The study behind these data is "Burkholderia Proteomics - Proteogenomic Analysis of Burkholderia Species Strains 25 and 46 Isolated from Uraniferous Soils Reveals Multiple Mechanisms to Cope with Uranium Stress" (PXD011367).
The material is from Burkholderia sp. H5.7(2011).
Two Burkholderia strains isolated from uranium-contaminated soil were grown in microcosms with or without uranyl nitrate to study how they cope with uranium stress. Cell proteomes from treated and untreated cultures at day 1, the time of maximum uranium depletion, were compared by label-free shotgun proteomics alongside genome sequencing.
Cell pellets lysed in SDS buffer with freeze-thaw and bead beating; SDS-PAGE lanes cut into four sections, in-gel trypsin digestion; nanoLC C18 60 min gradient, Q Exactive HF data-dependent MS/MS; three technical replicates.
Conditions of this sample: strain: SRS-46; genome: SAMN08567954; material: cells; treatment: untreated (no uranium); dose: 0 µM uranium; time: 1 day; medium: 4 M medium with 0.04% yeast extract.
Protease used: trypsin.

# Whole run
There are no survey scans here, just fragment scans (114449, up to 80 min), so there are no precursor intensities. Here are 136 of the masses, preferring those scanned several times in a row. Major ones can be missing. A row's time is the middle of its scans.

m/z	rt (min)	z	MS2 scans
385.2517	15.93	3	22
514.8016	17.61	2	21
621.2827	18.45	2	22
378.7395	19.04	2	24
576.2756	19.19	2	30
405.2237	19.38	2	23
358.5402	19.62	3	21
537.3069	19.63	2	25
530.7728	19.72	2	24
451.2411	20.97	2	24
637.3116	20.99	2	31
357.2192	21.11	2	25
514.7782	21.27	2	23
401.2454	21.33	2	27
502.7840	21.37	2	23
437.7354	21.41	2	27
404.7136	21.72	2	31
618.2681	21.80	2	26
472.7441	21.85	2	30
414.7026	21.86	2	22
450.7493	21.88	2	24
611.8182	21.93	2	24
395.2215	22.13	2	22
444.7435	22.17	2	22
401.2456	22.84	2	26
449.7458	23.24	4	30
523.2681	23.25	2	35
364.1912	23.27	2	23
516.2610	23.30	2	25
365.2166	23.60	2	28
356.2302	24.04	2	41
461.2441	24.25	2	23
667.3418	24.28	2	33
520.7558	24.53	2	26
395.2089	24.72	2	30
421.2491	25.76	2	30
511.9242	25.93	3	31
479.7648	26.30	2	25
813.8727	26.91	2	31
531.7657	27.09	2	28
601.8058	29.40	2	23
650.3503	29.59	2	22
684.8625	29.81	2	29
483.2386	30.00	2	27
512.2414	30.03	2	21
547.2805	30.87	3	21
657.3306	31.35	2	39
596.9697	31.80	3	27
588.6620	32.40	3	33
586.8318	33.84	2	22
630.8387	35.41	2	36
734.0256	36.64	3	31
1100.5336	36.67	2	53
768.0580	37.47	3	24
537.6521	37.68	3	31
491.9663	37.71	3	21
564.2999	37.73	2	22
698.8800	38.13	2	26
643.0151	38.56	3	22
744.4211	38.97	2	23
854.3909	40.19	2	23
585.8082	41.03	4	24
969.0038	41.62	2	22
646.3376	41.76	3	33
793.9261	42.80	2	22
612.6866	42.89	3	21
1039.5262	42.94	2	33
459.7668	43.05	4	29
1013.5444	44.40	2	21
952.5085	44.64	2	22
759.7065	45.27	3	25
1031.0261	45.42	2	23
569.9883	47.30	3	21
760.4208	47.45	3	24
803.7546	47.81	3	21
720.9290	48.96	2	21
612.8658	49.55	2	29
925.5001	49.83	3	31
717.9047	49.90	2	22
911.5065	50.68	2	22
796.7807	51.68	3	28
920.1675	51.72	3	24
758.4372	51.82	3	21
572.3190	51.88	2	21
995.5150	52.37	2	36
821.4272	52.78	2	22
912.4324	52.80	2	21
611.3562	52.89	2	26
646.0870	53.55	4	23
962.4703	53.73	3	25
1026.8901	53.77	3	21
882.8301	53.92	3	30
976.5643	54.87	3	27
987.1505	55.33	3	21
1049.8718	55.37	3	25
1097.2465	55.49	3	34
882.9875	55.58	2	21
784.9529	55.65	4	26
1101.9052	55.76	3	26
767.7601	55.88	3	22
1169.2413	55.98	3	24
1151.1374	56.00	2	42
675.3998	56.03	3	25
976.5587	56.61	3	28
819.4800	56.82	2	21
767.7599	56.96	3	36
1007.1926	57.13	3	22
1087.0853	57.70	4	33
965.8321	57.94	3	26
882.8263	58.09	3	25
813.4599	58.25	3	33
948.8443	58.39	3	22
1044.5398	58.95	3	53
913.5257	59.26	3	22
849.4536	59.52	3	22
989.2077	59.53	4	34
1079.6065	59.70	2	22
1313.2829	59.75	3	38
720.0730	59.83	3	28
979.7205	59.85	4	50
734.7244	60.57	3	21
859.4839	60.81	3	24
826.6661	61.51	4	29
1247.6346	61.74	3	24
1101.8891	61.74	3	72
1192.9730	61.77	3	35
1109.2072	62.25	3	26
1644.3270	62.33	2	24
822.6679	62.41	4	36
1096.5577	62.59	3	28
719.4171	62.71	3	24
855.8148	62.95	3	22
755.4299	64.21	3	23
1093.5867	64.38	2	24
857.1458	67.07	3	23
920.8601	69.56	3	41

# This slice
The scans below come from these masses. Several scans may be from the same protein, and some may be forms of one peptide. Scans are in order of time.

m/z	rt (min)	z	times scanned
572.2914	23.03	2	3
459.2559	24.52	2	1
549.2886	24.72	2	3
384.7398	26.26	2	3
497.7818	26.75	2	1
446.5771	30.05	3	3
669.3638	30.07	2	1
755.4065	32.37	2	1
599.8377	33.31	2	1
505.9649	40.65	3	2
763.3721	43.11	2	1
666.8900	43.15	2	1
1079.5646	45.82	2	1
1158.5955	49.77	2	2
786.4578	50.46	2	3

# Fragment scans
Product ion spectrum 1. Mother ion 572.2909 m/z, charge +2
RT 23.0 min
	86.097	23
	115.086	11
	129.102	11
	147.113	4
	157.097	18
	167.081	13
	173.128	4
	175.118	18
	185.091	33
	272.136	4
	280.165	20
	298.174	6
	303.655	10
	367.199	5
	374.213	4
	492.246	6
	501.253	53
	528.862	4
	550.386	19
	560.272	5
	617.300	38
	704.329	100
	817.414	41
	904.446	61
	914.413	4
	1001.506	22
Suggested sequence: AAPSLSGGEAQR
Certainty: 99%
From: UvrABC system protein A (uvrA, A0AB74DAB5, Burkholderia ubonensis)
Peak labels:
	86.097	23 <Imm-L/I>
	115.086	11 <a2>
	129.102	11 <?>
	147.113	4 <?>
	157.097	18 <internal PS-CO>
	167.081	13 <internal PS-H2O>
	173.128	4 <?>
	175.118	18 <y1>
	185.091	33 <internal PS>
	272.136	4 <?>
	280.165	20 <internal PSL-H2O>
	298.174	6 <internal PSL>
	303.655	10 <?>
	367.199	5 <?>
	374.213	4 <y3>
	492.246	6 <y10-H2O^2+>
	501.253	53 <y10^2+>
	528.862	4 <?>
	550.386	19 <?>
	560.272	5 <y5>
	617.300	38 <y6>
	704.329	100 <y7>
	817.414	41 <y8>
	904.446	61 <y9>
	914.413	4 <?>
	1001.506	22 <y10>

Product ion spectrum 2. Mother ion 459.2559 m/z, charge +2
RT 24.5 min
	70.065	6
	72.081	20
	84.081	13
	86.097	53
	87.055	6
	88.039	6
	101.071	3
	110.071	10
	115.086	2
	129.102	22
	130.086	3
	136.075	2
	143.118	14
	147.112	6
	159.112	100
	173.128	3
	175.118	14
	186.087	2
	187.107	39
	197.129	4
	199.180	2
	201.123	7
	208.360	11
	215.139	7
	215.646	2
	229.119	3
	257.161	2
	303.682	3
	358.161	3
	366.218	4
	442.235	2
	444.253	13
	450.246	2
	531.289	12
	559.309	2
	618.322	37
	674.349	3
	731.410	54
Suggested sequence: SVLSSPATR
Certainty: 98%
From: UvrABC system protein A (uvrA, A0AB74DAB5, Burkholderia ubonensis)
Peak labels:
	70.065	6 <Imm-P>
	72.081	20 <Imm-V>
	84.081	13 <?>
	86.097	53 <Imm-L/I>
	87.055	6 <?>
	88.039	6 <?>
	101.071	3 <?>
	110.071	10 <?>
	115.086	2 <?>
	129.102	22 <?>
	130.086	3 <?>
	136.075	2 <?>
	143.118	14 <?>
	147.112	6 <?>
	159.112	100 <a2>
	173.128	3 <internal LS-CO>
	175.118	14 <y1>
	186.087	2 <?>
	187.107	39 <b2>
	197.129	4 <?>
	199.180	2 <?>
	201.123	7 <internal LS>
	208.360	11 <?>
	215.139	7 <?>
	215.646	2 <?>
	229.119	3 <?>
	257.161	2 <?>
	303.682	3 <?>
	358.161	3 <?>
	366.218	4 <?>
	442.235	2 <?>
	444.253	13 <y4>
	450.246	2 <p-H2O^2+>
	531.289	12 <y5>
	559.309	2 <?>
	618.322	37 <y6>
	674.349	3 <?>
	731.410	54 <y7>

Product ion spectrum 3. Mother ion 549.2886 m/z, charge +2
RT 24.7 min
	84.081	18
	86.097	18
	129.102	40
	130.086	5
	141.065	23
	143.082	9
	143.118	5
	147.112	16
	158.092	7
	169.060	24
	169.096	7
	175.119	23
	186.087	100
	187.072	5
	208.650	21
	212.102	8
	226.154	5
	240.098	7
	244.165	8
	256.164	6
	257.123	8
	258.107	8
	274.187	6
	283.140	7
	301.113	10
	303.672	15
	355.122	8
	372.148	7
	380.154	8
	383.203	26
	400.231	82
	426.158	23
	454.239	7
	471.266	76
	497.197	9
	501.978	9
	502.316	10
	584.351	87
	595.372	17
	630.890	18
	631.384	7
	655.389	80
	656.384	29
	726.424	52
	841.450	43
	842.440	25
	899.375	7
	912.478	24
Suggested sequence: ANADAALAPAGR
Certainty: 99%
From: UvrABC system protein A (uvrA, A0AB74DAB5, Burkholderia ubonensis)
Peak labels:
	84.081	18 <?>
	86.097	18 <Imm-L/I>
	129.102	40 <?>
	130.086	5 <?>
	141.065	23 <?>
	143.082	9 <internal AA>
	143.118	5 <?>
	147.112	16 <?>
	158.092	7 <a2>
	169.060	24 <b2-NH3>
	169.096	7 <internal AP>
	175.119	23 <y1>
	186.087	100 <b2>
	187.072	5 <internal AD>
	208.650	21 <?>
	212.102	8 <?>
	226.154	5 <?>
	240.098	7 <b3-NH3>
	244.165	8 <?>
	256.164	6 <internal AAL>
	257.123	8 <b3>
	258.107	8 <internal ADA>
	274.187	6 <?>
	283.140	7 <?>
	301.113	10 <internal NAD>
	303.672	15 <?>
	355.122	8 <b4-NH3>
	372.148	7 <b4>
	380.154	8 <?>
	383.203	26 <y4-NH3>
	400.231	82 <y4>
	426.158	23 <b5-NH3>
	454.239	7 <y5-NH3>
	471.266	76 <y5>
	497.197	9 <b6-NH3>
	501.978	9 <?>
	502.316	10 <?>
	584.351	87 <y6>
	595.372	17 <?>
	630.890	18 <?>
	631.384	7 <?>
	655.389	80 <y7>
	656.384	29 <?>
	726.424	52 <y8>
	841.450	43 <y9>
	842.440	25 <?>
	899.375	7 <?>
	912.478	24 <y10>

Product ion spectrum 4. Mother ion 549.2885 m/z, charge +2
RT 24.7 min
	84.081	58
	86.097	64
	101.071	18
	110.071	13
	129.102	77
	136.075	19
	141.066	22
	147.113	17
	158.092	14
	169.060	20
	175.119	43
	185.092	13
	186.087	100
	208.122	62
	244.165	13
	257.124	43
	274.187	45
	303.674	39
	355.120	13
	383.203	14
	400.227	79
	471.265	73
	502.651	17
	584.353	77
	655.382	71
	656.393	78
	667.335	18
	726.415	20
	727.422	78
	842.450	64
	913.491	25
The same precursor as scan 3 and at about the same time. The peaks in common include scan 3's b2, b3, y1, y4, y5, y6, y7 and y8.
Suggested sequence: ANADAALAPAGR
Certainty: 99%
From: UvrABC system protein A (uvrA, A0AB74DAB5, Burkholderia ubonensis)
Peak labels:
	84.081	58 <?>
	86.097	64 <Imm-L/I>
	101.071	18 <?>
	110.071	13 <?>
	129.102	77 <?>
	136.075	19 <?>
	141.066	22 <?>
	147.113	17 <?>
	158.092	14 <a2>
	169.060	20 <b2-NH3>
	175.119	43 <y1>
	185.092	13 <?>
	186.087	100 <b2>
	208.122	62 <?>
	244.165	13 <?>
	257.124	43 <b3>
	274.187	45 <?>
	303.674	39 <?>
	355.120	13 <b4-NH3>
	383.203	14 <y4-NH3>
	400.227	79 <y4>
	471.265	73 <y5>
	502.651	17 <?>
	584.353	77 <y6>
	655.382	71 <y7>
	656.393	78 <?>
	667.335	18 <?>
	726.415	20 <y8>
	727.422	78 <?>
	842.450	64 <?>
	913.491	25 <?>

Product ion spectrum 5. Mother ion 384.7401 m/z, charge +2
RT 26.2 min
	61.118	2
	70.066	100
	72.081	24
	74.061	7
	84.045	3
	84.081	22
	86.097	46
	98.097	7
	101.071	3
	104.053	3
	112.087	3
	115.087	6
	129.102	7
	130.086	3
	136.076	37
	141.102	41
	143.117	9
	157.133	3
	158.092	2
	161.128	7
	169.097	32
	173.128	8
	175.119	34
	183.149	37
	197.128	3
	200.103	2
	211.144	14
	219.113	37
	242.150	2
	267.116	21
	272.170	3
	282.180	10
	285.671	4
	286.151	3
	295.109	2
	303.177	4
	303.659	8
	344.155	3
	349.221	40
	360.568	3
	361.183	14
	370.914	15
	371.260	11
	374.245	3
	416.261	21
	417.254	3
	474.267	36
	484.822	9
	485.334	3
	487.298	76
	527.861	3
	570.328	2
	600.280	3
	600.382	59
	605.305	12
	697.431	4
Suggested sequence: APLALQR
Certainty: 95%
From: UvrABC system protein A (uvrA, A0AB74DAB5, Burkholderia ubonensis)
Peak labels:
	61.118	2 <?>
	70.066	100 <Imm-P>
	72.081	24 <?>
	74.061	7 <?>
	84.045	3 <Imm-Q-NH3>
	84.081	22 <?>
	86.097	46 <Imm-L/I>
	98.097	7 <?>
	101.071	3 <Imm-Q>
	104.053	3 <?>
	112.087	3 <Imm-R-NH3>
	115.087	6 <?>
	129.102	7 <?>
	130.086	3 <?>
	136.076	37 <?>
	141.102	41 <a2>
	143.117	9 <?>
	157.133	3 <?>
	158.092	2 <y1-NH3>
	161.128	7 <?>
	169.097	32 <b2>
	173.128	8 <?>
	175.119	34 <y1>
	183.149	37 <internal PL-CO>
	197.128	3 <?>
	200.103	2 <?>
	211.144	14 <internal PL>
	219.113	37 <?>
	242.150	2 <internal LQ>
	267.116	21 <?>
	272.170	3 <?>
	282.180	10 <b3>
	285.671	4 <?>
	286.151	3 <y2-NH3>
	295.109	2 <?>
	303.177	4 <y2>
	303.659	8 <?>
	344.155	3 <?>
	349.221	40 <y6^2+>
	360.568	3 <?>
	361.183	14 <?>
	370.914	15 <?>
	371.260	11 <?>
	374.245	3 <?>
	416.261	21 <y3>
	417.254	3 <?>
	474.267	36 <?>
	484.822	9 <?>
	485.334	3 <?>
	487.298	76 <y4>
	527.861	3 <?>
	570.328	2 <?>
	600.280	3 <?>
	600.382	59 <y5>
	605.305	12 <?>
	697.431	4 <y6>

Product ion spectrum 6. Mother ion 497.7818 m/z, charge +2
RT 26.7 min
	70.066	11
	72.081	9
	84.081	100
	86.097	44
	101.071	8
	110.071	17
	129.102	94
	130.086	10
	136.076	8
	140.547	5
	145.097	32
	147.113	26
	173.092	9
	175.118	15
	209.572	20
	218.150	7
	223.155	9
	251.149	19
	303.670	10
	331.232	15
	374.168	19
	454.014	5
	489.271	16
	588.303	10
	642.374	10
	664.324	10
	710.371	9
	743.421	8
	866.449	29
Suggested sequence: KGVYTDLAK
Certainty: 99%
From: UvrABC system protein A (uvrA, A0AB74DAB5, Burkholderia ubonensis)
Peak labels:
	70.066	11 <?>
	72.081	9 <Imm-V>
	84.081	100 <Imm-K-NH3>
	86.097	44 <Imm-L/I>
	101.071	8 <?>
	110.071	17 <?>
	129.102	94 <y1-H2O>
	130.086	10 <y1-NH3>
	136.076	8 <Imm-Y>
	140.547	5 <?>
	145.097	32 <?>
	147.113	26 <y1>
	173.092	9 <?>
	175.118	15 <?>
	209.572	20 <?>
	218.150	7 <y2>
	223.155	9 <?>
	251.149	19 <?>
	303.670	10 <?>
	331.232	15 <y3>
	374.168	19 <?>
	454.014	5 <?>
	489.271	16 <p-NH3^2+>
	588.303	10 <?>
	642.374	10 <?>
	664.324	10 <b6>
	710.371	9 <y6>
	743.421	8 <?>
	866.449	29 <y8>

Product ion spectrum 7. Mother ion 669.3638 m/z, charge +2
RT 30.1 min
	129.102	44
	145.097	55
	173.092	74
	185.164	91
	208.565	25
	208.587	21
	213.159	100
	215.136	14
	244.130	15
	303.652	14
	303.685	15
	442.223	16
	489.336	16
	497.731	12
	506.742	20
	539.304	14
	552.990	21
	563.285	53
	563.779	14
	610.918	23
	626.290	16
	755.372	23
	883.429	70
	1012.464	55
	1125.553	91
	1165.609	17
Suggested sequence: IVLEGASEHNLR
Certainty: 90%
From: UvrABC system protein A (uvrA, A0AB74DAB5, Burkholderia ubonensis)
Peak labels:
	129.102	44 <?>
	145.097	55 <?>
	173.092	74 <?>
	185.164	91 <a2>
	208.565	25 <?>
	208.587	21 <?>
	213.159	100 <b2>
	215.136	14 <?>
	244.130	15 <?>
	303.652	14 <?>
	303.685	15 <?>
	442.223	16 <y8^2+>
	489.336	16 <?>
	497.731	12 <y9-H2O^2+>
	506.742	20 <y9^2+>
	539.304	14 <y4>
	552.990	21 <?>
	563.285	53 <y10^2+>
	563.779	14 <?>
	610.918	23 <?>
	626.290	16 <?>
	755.372	23 <y6>
	883.429	70 <y8>
	1012.464	55 <y9>
	1125.553	91 <y10>
	1165.609	17 <?>

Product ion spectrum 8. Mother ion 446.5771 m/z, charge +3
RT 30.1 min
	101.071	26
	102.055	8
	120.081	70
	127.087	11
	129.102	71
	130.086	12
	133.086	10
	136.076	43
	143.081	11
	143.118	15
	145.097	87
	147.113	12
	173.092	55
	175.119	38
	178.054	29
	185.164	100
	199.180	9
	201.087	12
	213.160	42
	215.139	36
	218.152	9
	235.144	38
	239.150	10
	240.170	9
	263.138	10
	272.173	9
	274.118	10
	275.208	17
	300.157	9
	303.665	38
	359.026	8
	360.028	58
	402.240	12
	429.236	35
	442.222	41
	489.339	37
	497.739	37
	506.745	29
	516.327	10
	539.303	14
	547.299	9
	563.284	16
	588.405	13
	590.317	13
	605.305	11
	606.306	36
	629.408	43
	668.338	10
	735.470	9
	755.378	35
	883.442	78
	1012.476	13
The same neutral mass as scan 7, at another charge and at about the same time. Recurring here: scan 7's b2, y4, y6, y8, y8^2+, y9, y9^2+ and y10^2+.
Suggested sequence: IVLEGASEHNLR
Certainty: 99%
From: UvrABC system protein A (uvrA, A0AB74DAB5, Burkholderia ubonensis)
Peak labels:
	101.071	26 <?>
	102.055	8 <Imm-E>
	120.081	70 <?>
	127.087	11 <?>
	129.102	71 <?>
	130.086	12 <?>
	133.086	10 <?>
	136.076	43 <?>
	143.081	11 <?>
	143.118	15 <?>
	145.097	87 <?>
	147.113	12 <?>
	173.092	55 <?>
	175.119	38 <y1>
	178.054	29 <?>
	185.164	100 <a2>
	199.180	9 <?>
	201.087	12 <?>
	213.160	42 <b2>
	215.139	36 <?>
	218.152	9 <?>
	235.144	38 <?>
	239.150	10 <?>
	240.170	9 <?>
	263.138	10 <?>
	272.173	9 <?>
	274.118	10 <?>
	275.208	17 <?>
	300.157	9 <internal LEG>
	303.665	38 <?>
	359.026	8 <?>
	360.028	58 <?>
	402.240	12 <y3>
	429.236	35 <?>
	442.222	41 <y8^2+>
	489.339	37 <?>
	497.739	37 <y9-H2O^2+>
	506.745	29 <y9^2+>
	516.327	10 <?>
	539.303	14 <y4>
	547.299	9 <?>
	563.284	16 <y10^2+>
	588.405	13 <?>
	590.317	13 <?>
	605.305	11 <?>
	606.306	36 <?>
	629.408	43 <?>
	668.338	10 <y5>
	735.470	9 <?>
	755.378	35 <y6>
	883.442	78 <y8>
	1012.476	13 <y9>

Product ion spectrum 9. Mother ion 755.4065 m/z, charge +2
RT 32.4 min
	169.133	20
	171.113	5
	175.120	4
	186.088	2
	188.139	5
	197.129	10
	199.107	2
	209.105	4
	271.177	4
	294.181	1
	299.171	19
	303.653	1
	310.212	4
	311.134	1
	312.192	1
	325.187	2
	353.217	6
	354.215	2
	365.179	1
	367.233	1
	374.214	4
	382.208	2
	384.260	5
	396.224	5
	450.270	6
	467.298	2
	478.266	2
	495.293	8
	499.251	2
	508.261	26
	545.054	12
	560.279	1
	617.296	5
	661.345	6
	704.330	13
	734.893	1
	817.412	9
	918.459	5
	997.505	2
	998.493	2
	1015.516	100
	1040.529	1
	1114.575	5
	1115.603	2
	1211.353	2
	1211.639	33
Suggested sequence: LGQPVPTLSGGEAQR
Certainty: 99%
From: UvrABC system protein A (uvrA, A0AB74DAB5, Burkholderia ubonensis)
Peak labels:
	169.133	20 <internal PV-CO>
	171.113	5 <b2>
	175.120	4 <y1>
	186.088	2 <internal GQ>
	188.139	5 <?>
	197.129	10 <internal PV>
	199.107	2 <internal PT>
	209.105	4 <?>
	271.177	4 <a3>
	294.181	1 <internal PVP>
	299.171	19 <b3>
	303.653	1 <?>
	310.212	4 <?>
	311.134	1 <?>
	312.192	1 <internal PTL>
	325.187	2 <internal QPV>
	353.217	6 <?>
	354.215	2 <?>
	365.179	1 <?>
	367.233	1 <?>
	374.214	4 <y3>
	382.208	2 <internal GQPV>
	384.260	5 <?>
	396.224	5 <b4>
	450.270	6 <?>
	467.298	2 <a5>
	478.266	2 <b5-NH3>
	495.293	8 <b5>
	499.251	2 <y10-H2O^2+>
	508.261	26 <y10^2+>
	545.054	12 <?>
	560.279	1 <y5>
	617.296	5 <y6>
	661.345	6 <y13-H2O^2+>
	704.330	13 <y7>
	734.893	1 <?>
	817.412	9 <y8>
	918.459	5 <y9>
	997.505	2 <y10-H2O>
	998.493	2 <y10-NH3>
	1015.516	100 <y10>
	1040.529	1 <?>
	1114.575	5 <y11>
	1115.603	2 <?>
	1211.353	2 <?>
	1211.639	33 <y12>

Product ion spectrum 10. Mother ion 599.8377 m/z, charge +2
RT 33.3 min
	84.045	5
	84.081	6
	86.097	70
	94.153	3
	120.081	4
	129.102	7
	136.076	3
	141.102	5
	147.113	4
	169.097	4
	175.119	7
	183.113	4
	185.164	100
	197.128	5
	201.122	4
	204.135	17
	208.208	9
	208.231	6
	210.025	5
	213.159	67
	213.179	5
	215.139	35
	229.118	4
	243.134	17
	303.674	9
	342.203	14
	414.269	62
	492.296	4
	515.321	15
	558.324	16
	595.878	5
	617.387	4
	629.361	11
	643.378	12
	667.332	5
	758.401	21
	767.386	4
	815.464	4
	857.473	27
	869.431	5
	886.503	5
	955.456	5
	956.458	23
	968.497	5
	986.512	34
Suggested sequence: VLEVDQTPIGK
Certainty: 99%
From: UvrABC system protein A (uvrA, A0AB74DAB5, Burkholderia ubonensis)
Peak labels:
	84.045	5 <Imm-E-H2O>
	84.081	6 <Imm-K-NH3>
	86.097	70 <Imm-L/I>
	94.153	3 <?>
	120.081	4 <?>
	129.102	7 <y1-H2O>
	136.076	3 <?>
	141.102	5 <?>
	147.113	4 <y1>
	169.097	4 <?>
	175.119	7 <?>
	183.113	4 <?>
	185.164	100 <a2>
	197.128	5 <?>
	201.122	4 <internal EV-CO>
	204.135	17 <y2>
	208.208	9 <?>
	208.231	6 <?>
	210.025	5 <?>
	213.159	67 <b2>
	213.179	5 <?>
	215.139	35 <internal LE-CO>
	229.118	4 <internal EV>
	243.134	17 <internal LE>
	303.674	9 <?>
	342.203	14 <b3>
	414.269	62 <y4>
	492.296	4 <?>
	515.321	15 <y5>
	558.324	16 <?>
	595.878	5 <?>
	617.387	4 <?>
	629.361	11 <?>
	643.378	12 <y6>
	667.332	5 <b6-NH3>
	758.401	21 <y7>
	767.386	4 <b7-H2O>
	815.464	4 <?>
	857.473	27 <y8>
	869.431	5 <?>
	886.503	5 <?>
	955.456	5 <?>
	956.458	23 <?>
	968.497	5 <y9-H2O>
	986.512	34 <y9>

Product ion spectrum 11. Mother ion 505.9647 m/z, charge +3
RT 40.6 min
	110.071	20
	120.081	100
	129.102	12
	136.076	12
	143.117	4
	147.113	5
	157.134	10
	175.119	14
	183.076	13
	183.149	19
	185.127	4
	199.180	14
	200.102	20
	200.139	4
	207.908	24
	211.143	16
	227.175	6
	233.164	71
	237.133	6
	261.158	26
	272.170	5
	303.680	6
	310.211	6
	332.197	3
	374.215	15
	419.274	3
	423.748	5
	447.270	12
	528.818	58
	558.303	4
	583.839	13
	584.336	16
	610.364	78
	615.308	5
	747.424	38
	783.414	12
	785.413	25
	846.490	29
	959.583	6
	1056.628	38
Suggested sequence: FLAQPIVHPLQPR
Certainty: 99%
From: UvrABC system protein A (uvrA, A0AB74DAB5, Burkholderia ubonensis)
Peak labels:
	110.071	20 <Imm-H>
	120.081	100 <Imm-F>
	129.102	12 <?>
	136.076	12 <?>
	143.117	4 <?>
	147.113	5 <?>
	157.134	10 <internal LA-CO>
	175.119	14 <y1>
	183.076	13 <?>
	183.149	19 <internal PI-CO>
	185.127	4 <internal LA>
	199.180	14 <?>
	200.102	20 <internal AQ>
	200.139	4 <?>
	207.908	24 <?>
	211.143	16 <internal PI>
	227.175	6 <?>
	233.164	71 <a2>
	237.133	6 <internal VH>
	261.158	26 <b2>
	272.170	5 <y2>
	303.680	6 <?>
	310.211	6 <internal PIV>
	332.197	3 <b3>
	374.215	15 <y6^2+>
	419.274	3 <?>
	423.748	5 <y7^2+>
	447.270	12 <internal PIVH>
	528.818	58 <y9^2+>
	558.303	4 <?>
	583.839	13 <?>
	584.336	16 <y10-NH3^2+>
	610.364	78 <y5>
	615.308	5 <?>
	747.424	38 <y6>
	783.414	12 <?>
	785.413	25 <?>
	846.490	29 <y7>
	959.583	6 <y8>
	1056.628	38 <y9>

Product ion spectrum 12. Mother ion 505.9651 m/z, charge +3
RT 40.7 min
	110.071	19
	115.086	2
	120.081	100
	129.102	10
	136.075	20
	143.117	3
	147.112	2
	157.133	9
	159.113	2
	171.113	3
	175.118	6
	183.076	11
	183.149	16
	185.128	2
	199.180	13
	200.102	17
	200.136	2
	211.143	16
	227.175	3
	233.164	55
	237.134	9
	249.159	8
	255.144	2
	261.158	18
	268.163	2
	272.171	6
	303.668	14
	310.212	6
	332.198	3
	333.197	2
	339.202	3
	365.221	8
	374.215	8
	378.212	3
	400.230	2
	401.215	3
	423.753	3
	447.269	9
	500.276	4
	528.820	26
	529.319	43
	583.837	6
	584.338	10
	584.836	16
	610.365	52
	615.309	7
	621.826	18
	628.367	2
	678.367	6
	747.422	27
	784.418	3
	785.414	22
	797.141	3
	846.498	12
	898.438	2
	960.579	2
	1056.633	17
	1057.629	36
Same precursor as scan 11 and at about the same time. The peaks in common include scan 11's y2, y5, y6, y6^2+, y7, y7^2+, y9 and y9^2+.
Suggested sequence: FLAQPIVHPLQPR
Certainty: 99%
From: UvrABC system protein A (uvrA, A0AB74DAB5, Burkholderia ubonensis)
Peak labels:
	110.071	19 <Imm-H>
	115.086	2 <?>
	120.081	100 <Imm-F>
	129.102	10 <?>
	136.075	20 <?>
	143.117	3 <?>
	147.112	2 <?>
	157.133	9 <internal LA-CO>
	159.113	2 <?>
	171.113	3 <?>
	175.118	6 <y1>
	183.076	11 <?>
	183.149	16 <internal PI-CO>
	185.128	2 <internal LA>
	199.180	13 <?>
	200.102	17 <internal AQ>
	200.136	2 <?>
	211.143	16 <internal PI>
	227.175	3 <?>
	233.164	55 <a2>
	237.134	9 <internal VH>
	249.159	8 <?>
	255.144	2 <y2-NH3>
	261.158	18 <b2>
	268.163	2 <?>
	272.171	6 <y2>
	303.668	14 <?>
	310.212	6 <internal PIV>
	332.198	3 <b3>
	333.197	2 <?>
	339.202	3 <internal QPI>
	365.221	8 <?>
	374.215	8 <y6^2+>
	378.212	3 <?>
	400.230	2 <y3>
	401.215	3 <?>
	423.753	3 <y7^2+>
	447.269	9 <internal PIVH>
	500.276	4 <?>
	528.820	26 <y9^2+>
	529.319	43 <?>
	583.837	6 <?>
	584.338	10 <y10-NH3^2+>
	584.836	16 <?>
	610.365	52 <y5>
	615.309	7 <?>
	621.826	18 <?>
	628.367	2 <y11^2+>
	678.367	6 <?>
	747.422	27 <y6>
	784.418	3 <?>
	785.414	22 <?>
	797.141	3 <?>
	846.498	12 <y7>
	898.438	2 <?>
	960.579	2 <?>
	1056.633	17 <y9>
	1057.629	36 <?>

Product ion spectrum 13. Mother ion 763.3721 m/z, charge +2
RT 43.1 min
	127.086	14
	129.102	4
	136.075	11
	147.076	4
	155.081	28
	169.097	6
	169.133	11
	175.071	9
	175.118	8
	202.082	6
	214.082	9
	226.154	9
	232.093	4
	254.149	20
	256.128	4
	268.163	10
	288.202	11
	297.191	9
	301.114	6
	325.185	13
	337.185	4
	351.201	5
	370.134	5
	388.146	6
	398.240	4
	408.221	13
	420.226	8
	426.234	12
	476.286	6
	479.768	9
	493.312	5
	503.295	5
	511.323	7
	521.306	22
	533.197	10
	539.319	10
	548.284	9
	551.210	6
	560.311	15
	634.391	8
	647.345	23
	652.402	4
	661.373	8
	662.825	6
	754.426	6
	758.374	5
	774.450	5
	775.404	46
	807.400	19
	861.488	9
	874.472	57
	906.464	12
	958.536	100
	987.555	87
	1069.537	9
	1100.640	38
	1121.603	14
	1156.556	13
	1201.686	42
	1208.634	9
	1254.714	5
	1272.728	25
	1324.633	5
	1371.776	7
Suggested sequence: SNPASYVGAFDEIR
Certainty: 90%
From: UvrABC system protein A (uvrA, A0AB74DAB5, Burkholderia ubonensis)
Peak labels:
	127.086	14 <?>
	129.102	4 <?>
	136.075	11 <Imm-Y>
	147.076	4 <?>
	155.081	28 <?>
	169.097	6 <?>
	169.133	11 <?>
	175.071	9 <?>
	175.118	8 <y1>
	202.082	6 <b2>
	214.082	9 <?>
	226.154	9 <?>
	232.093	4 <?>
	254.149	20 <?>
	256.128	4 <?>
	268.163	10 <?>
	288.202	11 <y2>
	297.191	9 <?>
	301.114	6 <?>
	325.185	13 <?>
	337.185	4 <?>
	351.201	5 <?>
	370.134	5 <?>
	388.146	6 <?>
	398.240	4 <?>
	408.221	13 <?>
	420.226	8 <?>
	426.234	12 <?>
	476.286	6 <?>
	479.768	9 <?>
	493.312	5 <?>
	503.295	5 <?>
	511.323	7 <?>
	521.306	22 <?>
	533.197	10 <?>
	539.319	10 <?>
	548.284	9 <?>
	551.210	6 <?>
	560.311	15 <?>
	634.391	8 <?>
	647.345	23 <?>
	652.402	4 <?>
	661.373	8 <?>
	662.825	6 <y12^2+>
	754.426	6 <?>
	758.374	5 <?>
	774.450	5 <?>
	775.404	46 <?>
	807.400	19 <y7>
	861.488	9 <?>
	874.472	57 <?>
	906.464	12 <y8>
	958.536	100 <?>
	987.555	87 <?>
	1069.537	9 <y9>
	1100.640	38 <?>
	1121.603	14 <?>
	1156.556	13 <y10>
	1201.686	42 <?>
	1208.634	9 <?>
	1254.714	5 <?>
	1272.728	25 <?>
	1324.633	5 <y12>
	1371.776	7 <?>
Probably mixed in: GPVATILVQSGTLNR [z=2] - 155.08 [b2], 254.15 [b3], 325.19 [b4], 426.23 [b5], 503.30 [y4], 539.32 [b6], 560.31 [y5], 647.35 [y6], 652.40 [b7], 775.40 [y7], 874.47 [y8], 987.56 [y9], 1100.64 [y10], 1201.69 [y11], 1272.73 [y12]

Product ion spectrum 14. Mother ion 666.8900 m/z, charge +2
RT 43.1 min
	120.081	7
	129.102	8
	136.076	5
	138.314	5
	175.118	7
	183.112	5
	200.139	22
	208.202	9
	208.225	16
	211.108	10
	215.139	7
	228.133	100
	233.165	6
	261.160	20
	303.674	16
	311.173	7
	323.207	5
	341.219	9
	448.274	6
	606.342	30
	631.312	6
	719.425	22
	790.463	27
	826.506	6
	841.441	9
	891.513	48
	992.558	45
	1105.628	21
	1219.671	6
Suggested sequence: INLTTALGTSLTK
Certainty: 99%
From: UvrABC system protein A (uvrA, A0AB74DAB5, Burkholderia ubonensis)
Peak labels:
	120.081	7 <?>
	129.102	8 <y1-H2O>
	136.076	5 <?>
	138.314	5 <?>
	175.118	7 <?>
	183.112	5 <?>
	200.139	22 <a2>
	208.202	9 <?>
	208.225	16 <?>
	211.108	10 <b2-NH3>
	215.139	7 <internal LT>
	228.133	100 <b2>
	233.165	6 <?>
	261.160	20 <?>
	303.674	16 <y6^2+>
	311.173	7 <?>
	323.207	5 <b3-H2O>
	341.219	9 <b3>
	448.274	6 <y4>
	606.342	30 <y6>
	631.312	6 <?>
	719.425	22 <y7>
	790.463	27 <y8>
	826.506	6 <?>
	841.441	9 <?>
	891.513	48 <y9>
	992.558	45 <y10>
	1105.628	21 <y11>
	1219.671	6 <y12>

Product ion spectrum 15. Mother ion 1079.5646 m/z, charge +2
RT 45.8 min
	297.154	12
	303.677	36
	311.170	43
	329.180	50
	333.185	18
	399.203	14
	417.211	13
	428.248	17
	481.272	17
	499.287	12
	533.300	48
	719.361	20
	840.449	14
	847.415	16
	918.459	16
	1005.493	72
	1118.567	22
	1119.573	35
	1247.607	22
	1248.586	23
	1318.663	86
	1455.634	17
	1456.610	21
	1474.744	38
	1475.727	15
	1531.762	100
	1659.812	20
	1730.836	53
Suggested sequence: GGTLVAQGAVADLAAQSD[Methyl]SVTGR
Certainty: 30%
Other possibilities: GGTLVAQGAVADLAAQSDSVTGR[Methyl] (prob. 5%); something unlisted (prob. 65%)
Positional isomers that this scan does not fully resolve.
From: a variant or close relative of UvrABC system protein A (uvrA, A0AB74DAB5, Burkholderia ubonensis), if the peptide is right
Peak labels (top candidate):
	297.154	12 <?>
	303.677	36 <?>
	311.170	43 <b4-H2O>
	329.180	50 <b4>
	333.185	18 <y3>
	399.203	14 <?>
	417.211	13 <?>
	428.248	17 <b5>
	481.272	17 <b6-H2O>
	499.287	12 <b6>
	533.300	48 <?>
	719.361	20 <?>
	840.449	14 <?>
	847.415	16 <?>
	918.459	16 <?>
	1005.493	72 <y10>
	1118.567	22 <y11>
	1119.573	35 <?>
	1247.607	22 <?>
	1248.586	23 <?>
	1318.663	86 <?>
	1455.634	17 <?>
	1456.610	21 <?>
	1474.744	38 <y15>
	1475.727	15 <?>
	1531.762	100 <y16>
	1659.812	20 <y17>
	1730.836	53 <y18>

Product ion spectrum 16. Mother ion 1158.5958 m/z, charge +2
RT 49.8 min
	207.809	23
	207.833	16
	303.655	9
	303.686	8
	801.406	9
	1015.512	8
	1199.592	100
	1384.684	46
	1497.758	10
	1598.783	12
Suggested sequence: DVGLGYLTLGQPSPTLSGGEAQR
Certainty: 60%
Other possibilities: something unlisted (prob. 40%)
From: UvrABC system protein A (uvrA, A0AB74DAB5, Burkholderia ubonensis), if the peptide is right
Peak labels:
	207.809	23 <?>
	207.833	16 <?>
	303.655	9 <?>
	303.686	8 <?>
	801.406	9 <b8-H2O>
	1015.512	8 <y10>
	1199.592	100 <y12>
	1384.684	46 <y14>
	1497.758	10 <y15>
	1598.783	12 <y16>

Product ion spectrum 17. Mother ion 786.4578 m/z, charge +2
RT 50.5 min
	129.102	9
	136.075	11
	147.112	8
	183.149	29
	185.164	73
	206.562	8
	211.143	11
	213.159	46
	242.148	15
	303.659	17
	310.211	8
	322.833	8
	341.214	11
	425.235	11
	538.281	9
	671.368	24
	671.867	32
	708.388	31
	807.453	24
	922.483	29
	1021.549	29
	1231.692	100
Suggested sequence: VLQPIVDVGLEYVK
Certainty: 99%
From: UvrABC system protein A (uvrA, A0AB74DAB5, Burkholderia ubonensis)
Peak labels:
	129.102	9 <y1-H2O>
	136.075	11 <Imm-Y>
	147.112	8 <y1>
	183.149	29 <internal PI-CO>
	185.164	73 <a2>
	206.562	8 <?>
	211.143	11 <internal PI>
	213.159	46 <b2>
	242.148	15 <internal LQ>
	303.659	17 <?>
	310.211	8 <internal PIV>
	322.833	8 <?>
	341.214	11 <b3>
	425.235	11 <internal PIVD>
	538.281	9 <y4>
	671.368	24 <y12-H2O^2+>
	671.867	32 <y12-NH3^2+>
	708.388	31 <y6>
	807.453	24 <y7>
	922.483	29 <y8>
	1021.549	29 <y9>
	1231.692	100 <y11>

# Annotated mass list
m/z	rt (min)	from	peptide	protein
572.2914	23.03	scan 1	AAPSLSGGEAQR	uvrA
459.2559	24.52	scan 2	SVLSSPATR	uvrA
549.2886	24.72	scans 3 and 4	ANADAALAPAGR	uvrA
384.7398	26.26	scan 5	APLALQR	uvrA
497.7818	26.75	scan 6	KGVYTDLAK	uvrA
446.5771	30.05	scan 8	IVLEGASEHNLR	uvrA
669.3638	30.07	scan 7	IVLEGASEHNLR	uvrA
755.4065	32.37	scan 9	LGQPVPTLSGGEAQR	uvrA
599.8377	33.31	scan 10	VLEVDQTPIGK	uvrA
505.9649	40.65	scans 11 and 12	FLAQPIVHPLQPR	uvrA
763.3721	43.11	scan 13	SNPASYVGAFDEIR	uvrA
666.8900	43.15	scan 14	INLTTALGTSLTK	uvrA
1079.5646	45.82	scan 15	GGTLVAQGAVADLAAQSD[Methyl]SVTGR (only a guess)	a variant or close relative of uvrA, if the peptide is right
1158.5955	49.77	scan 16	DVGLGYLTLGQPSPTLSGGEAQR (uncertain)	uvrA, if the peptide is right
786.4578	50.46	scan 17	VLQPIVDVGLEYVK	uvrA

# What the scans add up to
- Scans 1, 2, 3, 4, 5, 6, 7, 8, 9, 10, 11, 12, 13, 14 and 17: 12 peptides of UvrABC system protein A (uvrA, A0AB74DAB5, Burkholderia ubonensis). These scans cover residues 418-429, 518-530, 638-649, 723-736, 742-748, 837-865, 1173-1181, 1430-1441, 1538-1550, 1621-1629 and 1680-1690 of its 1963 residues. Scans 15 and 16 may belong here too.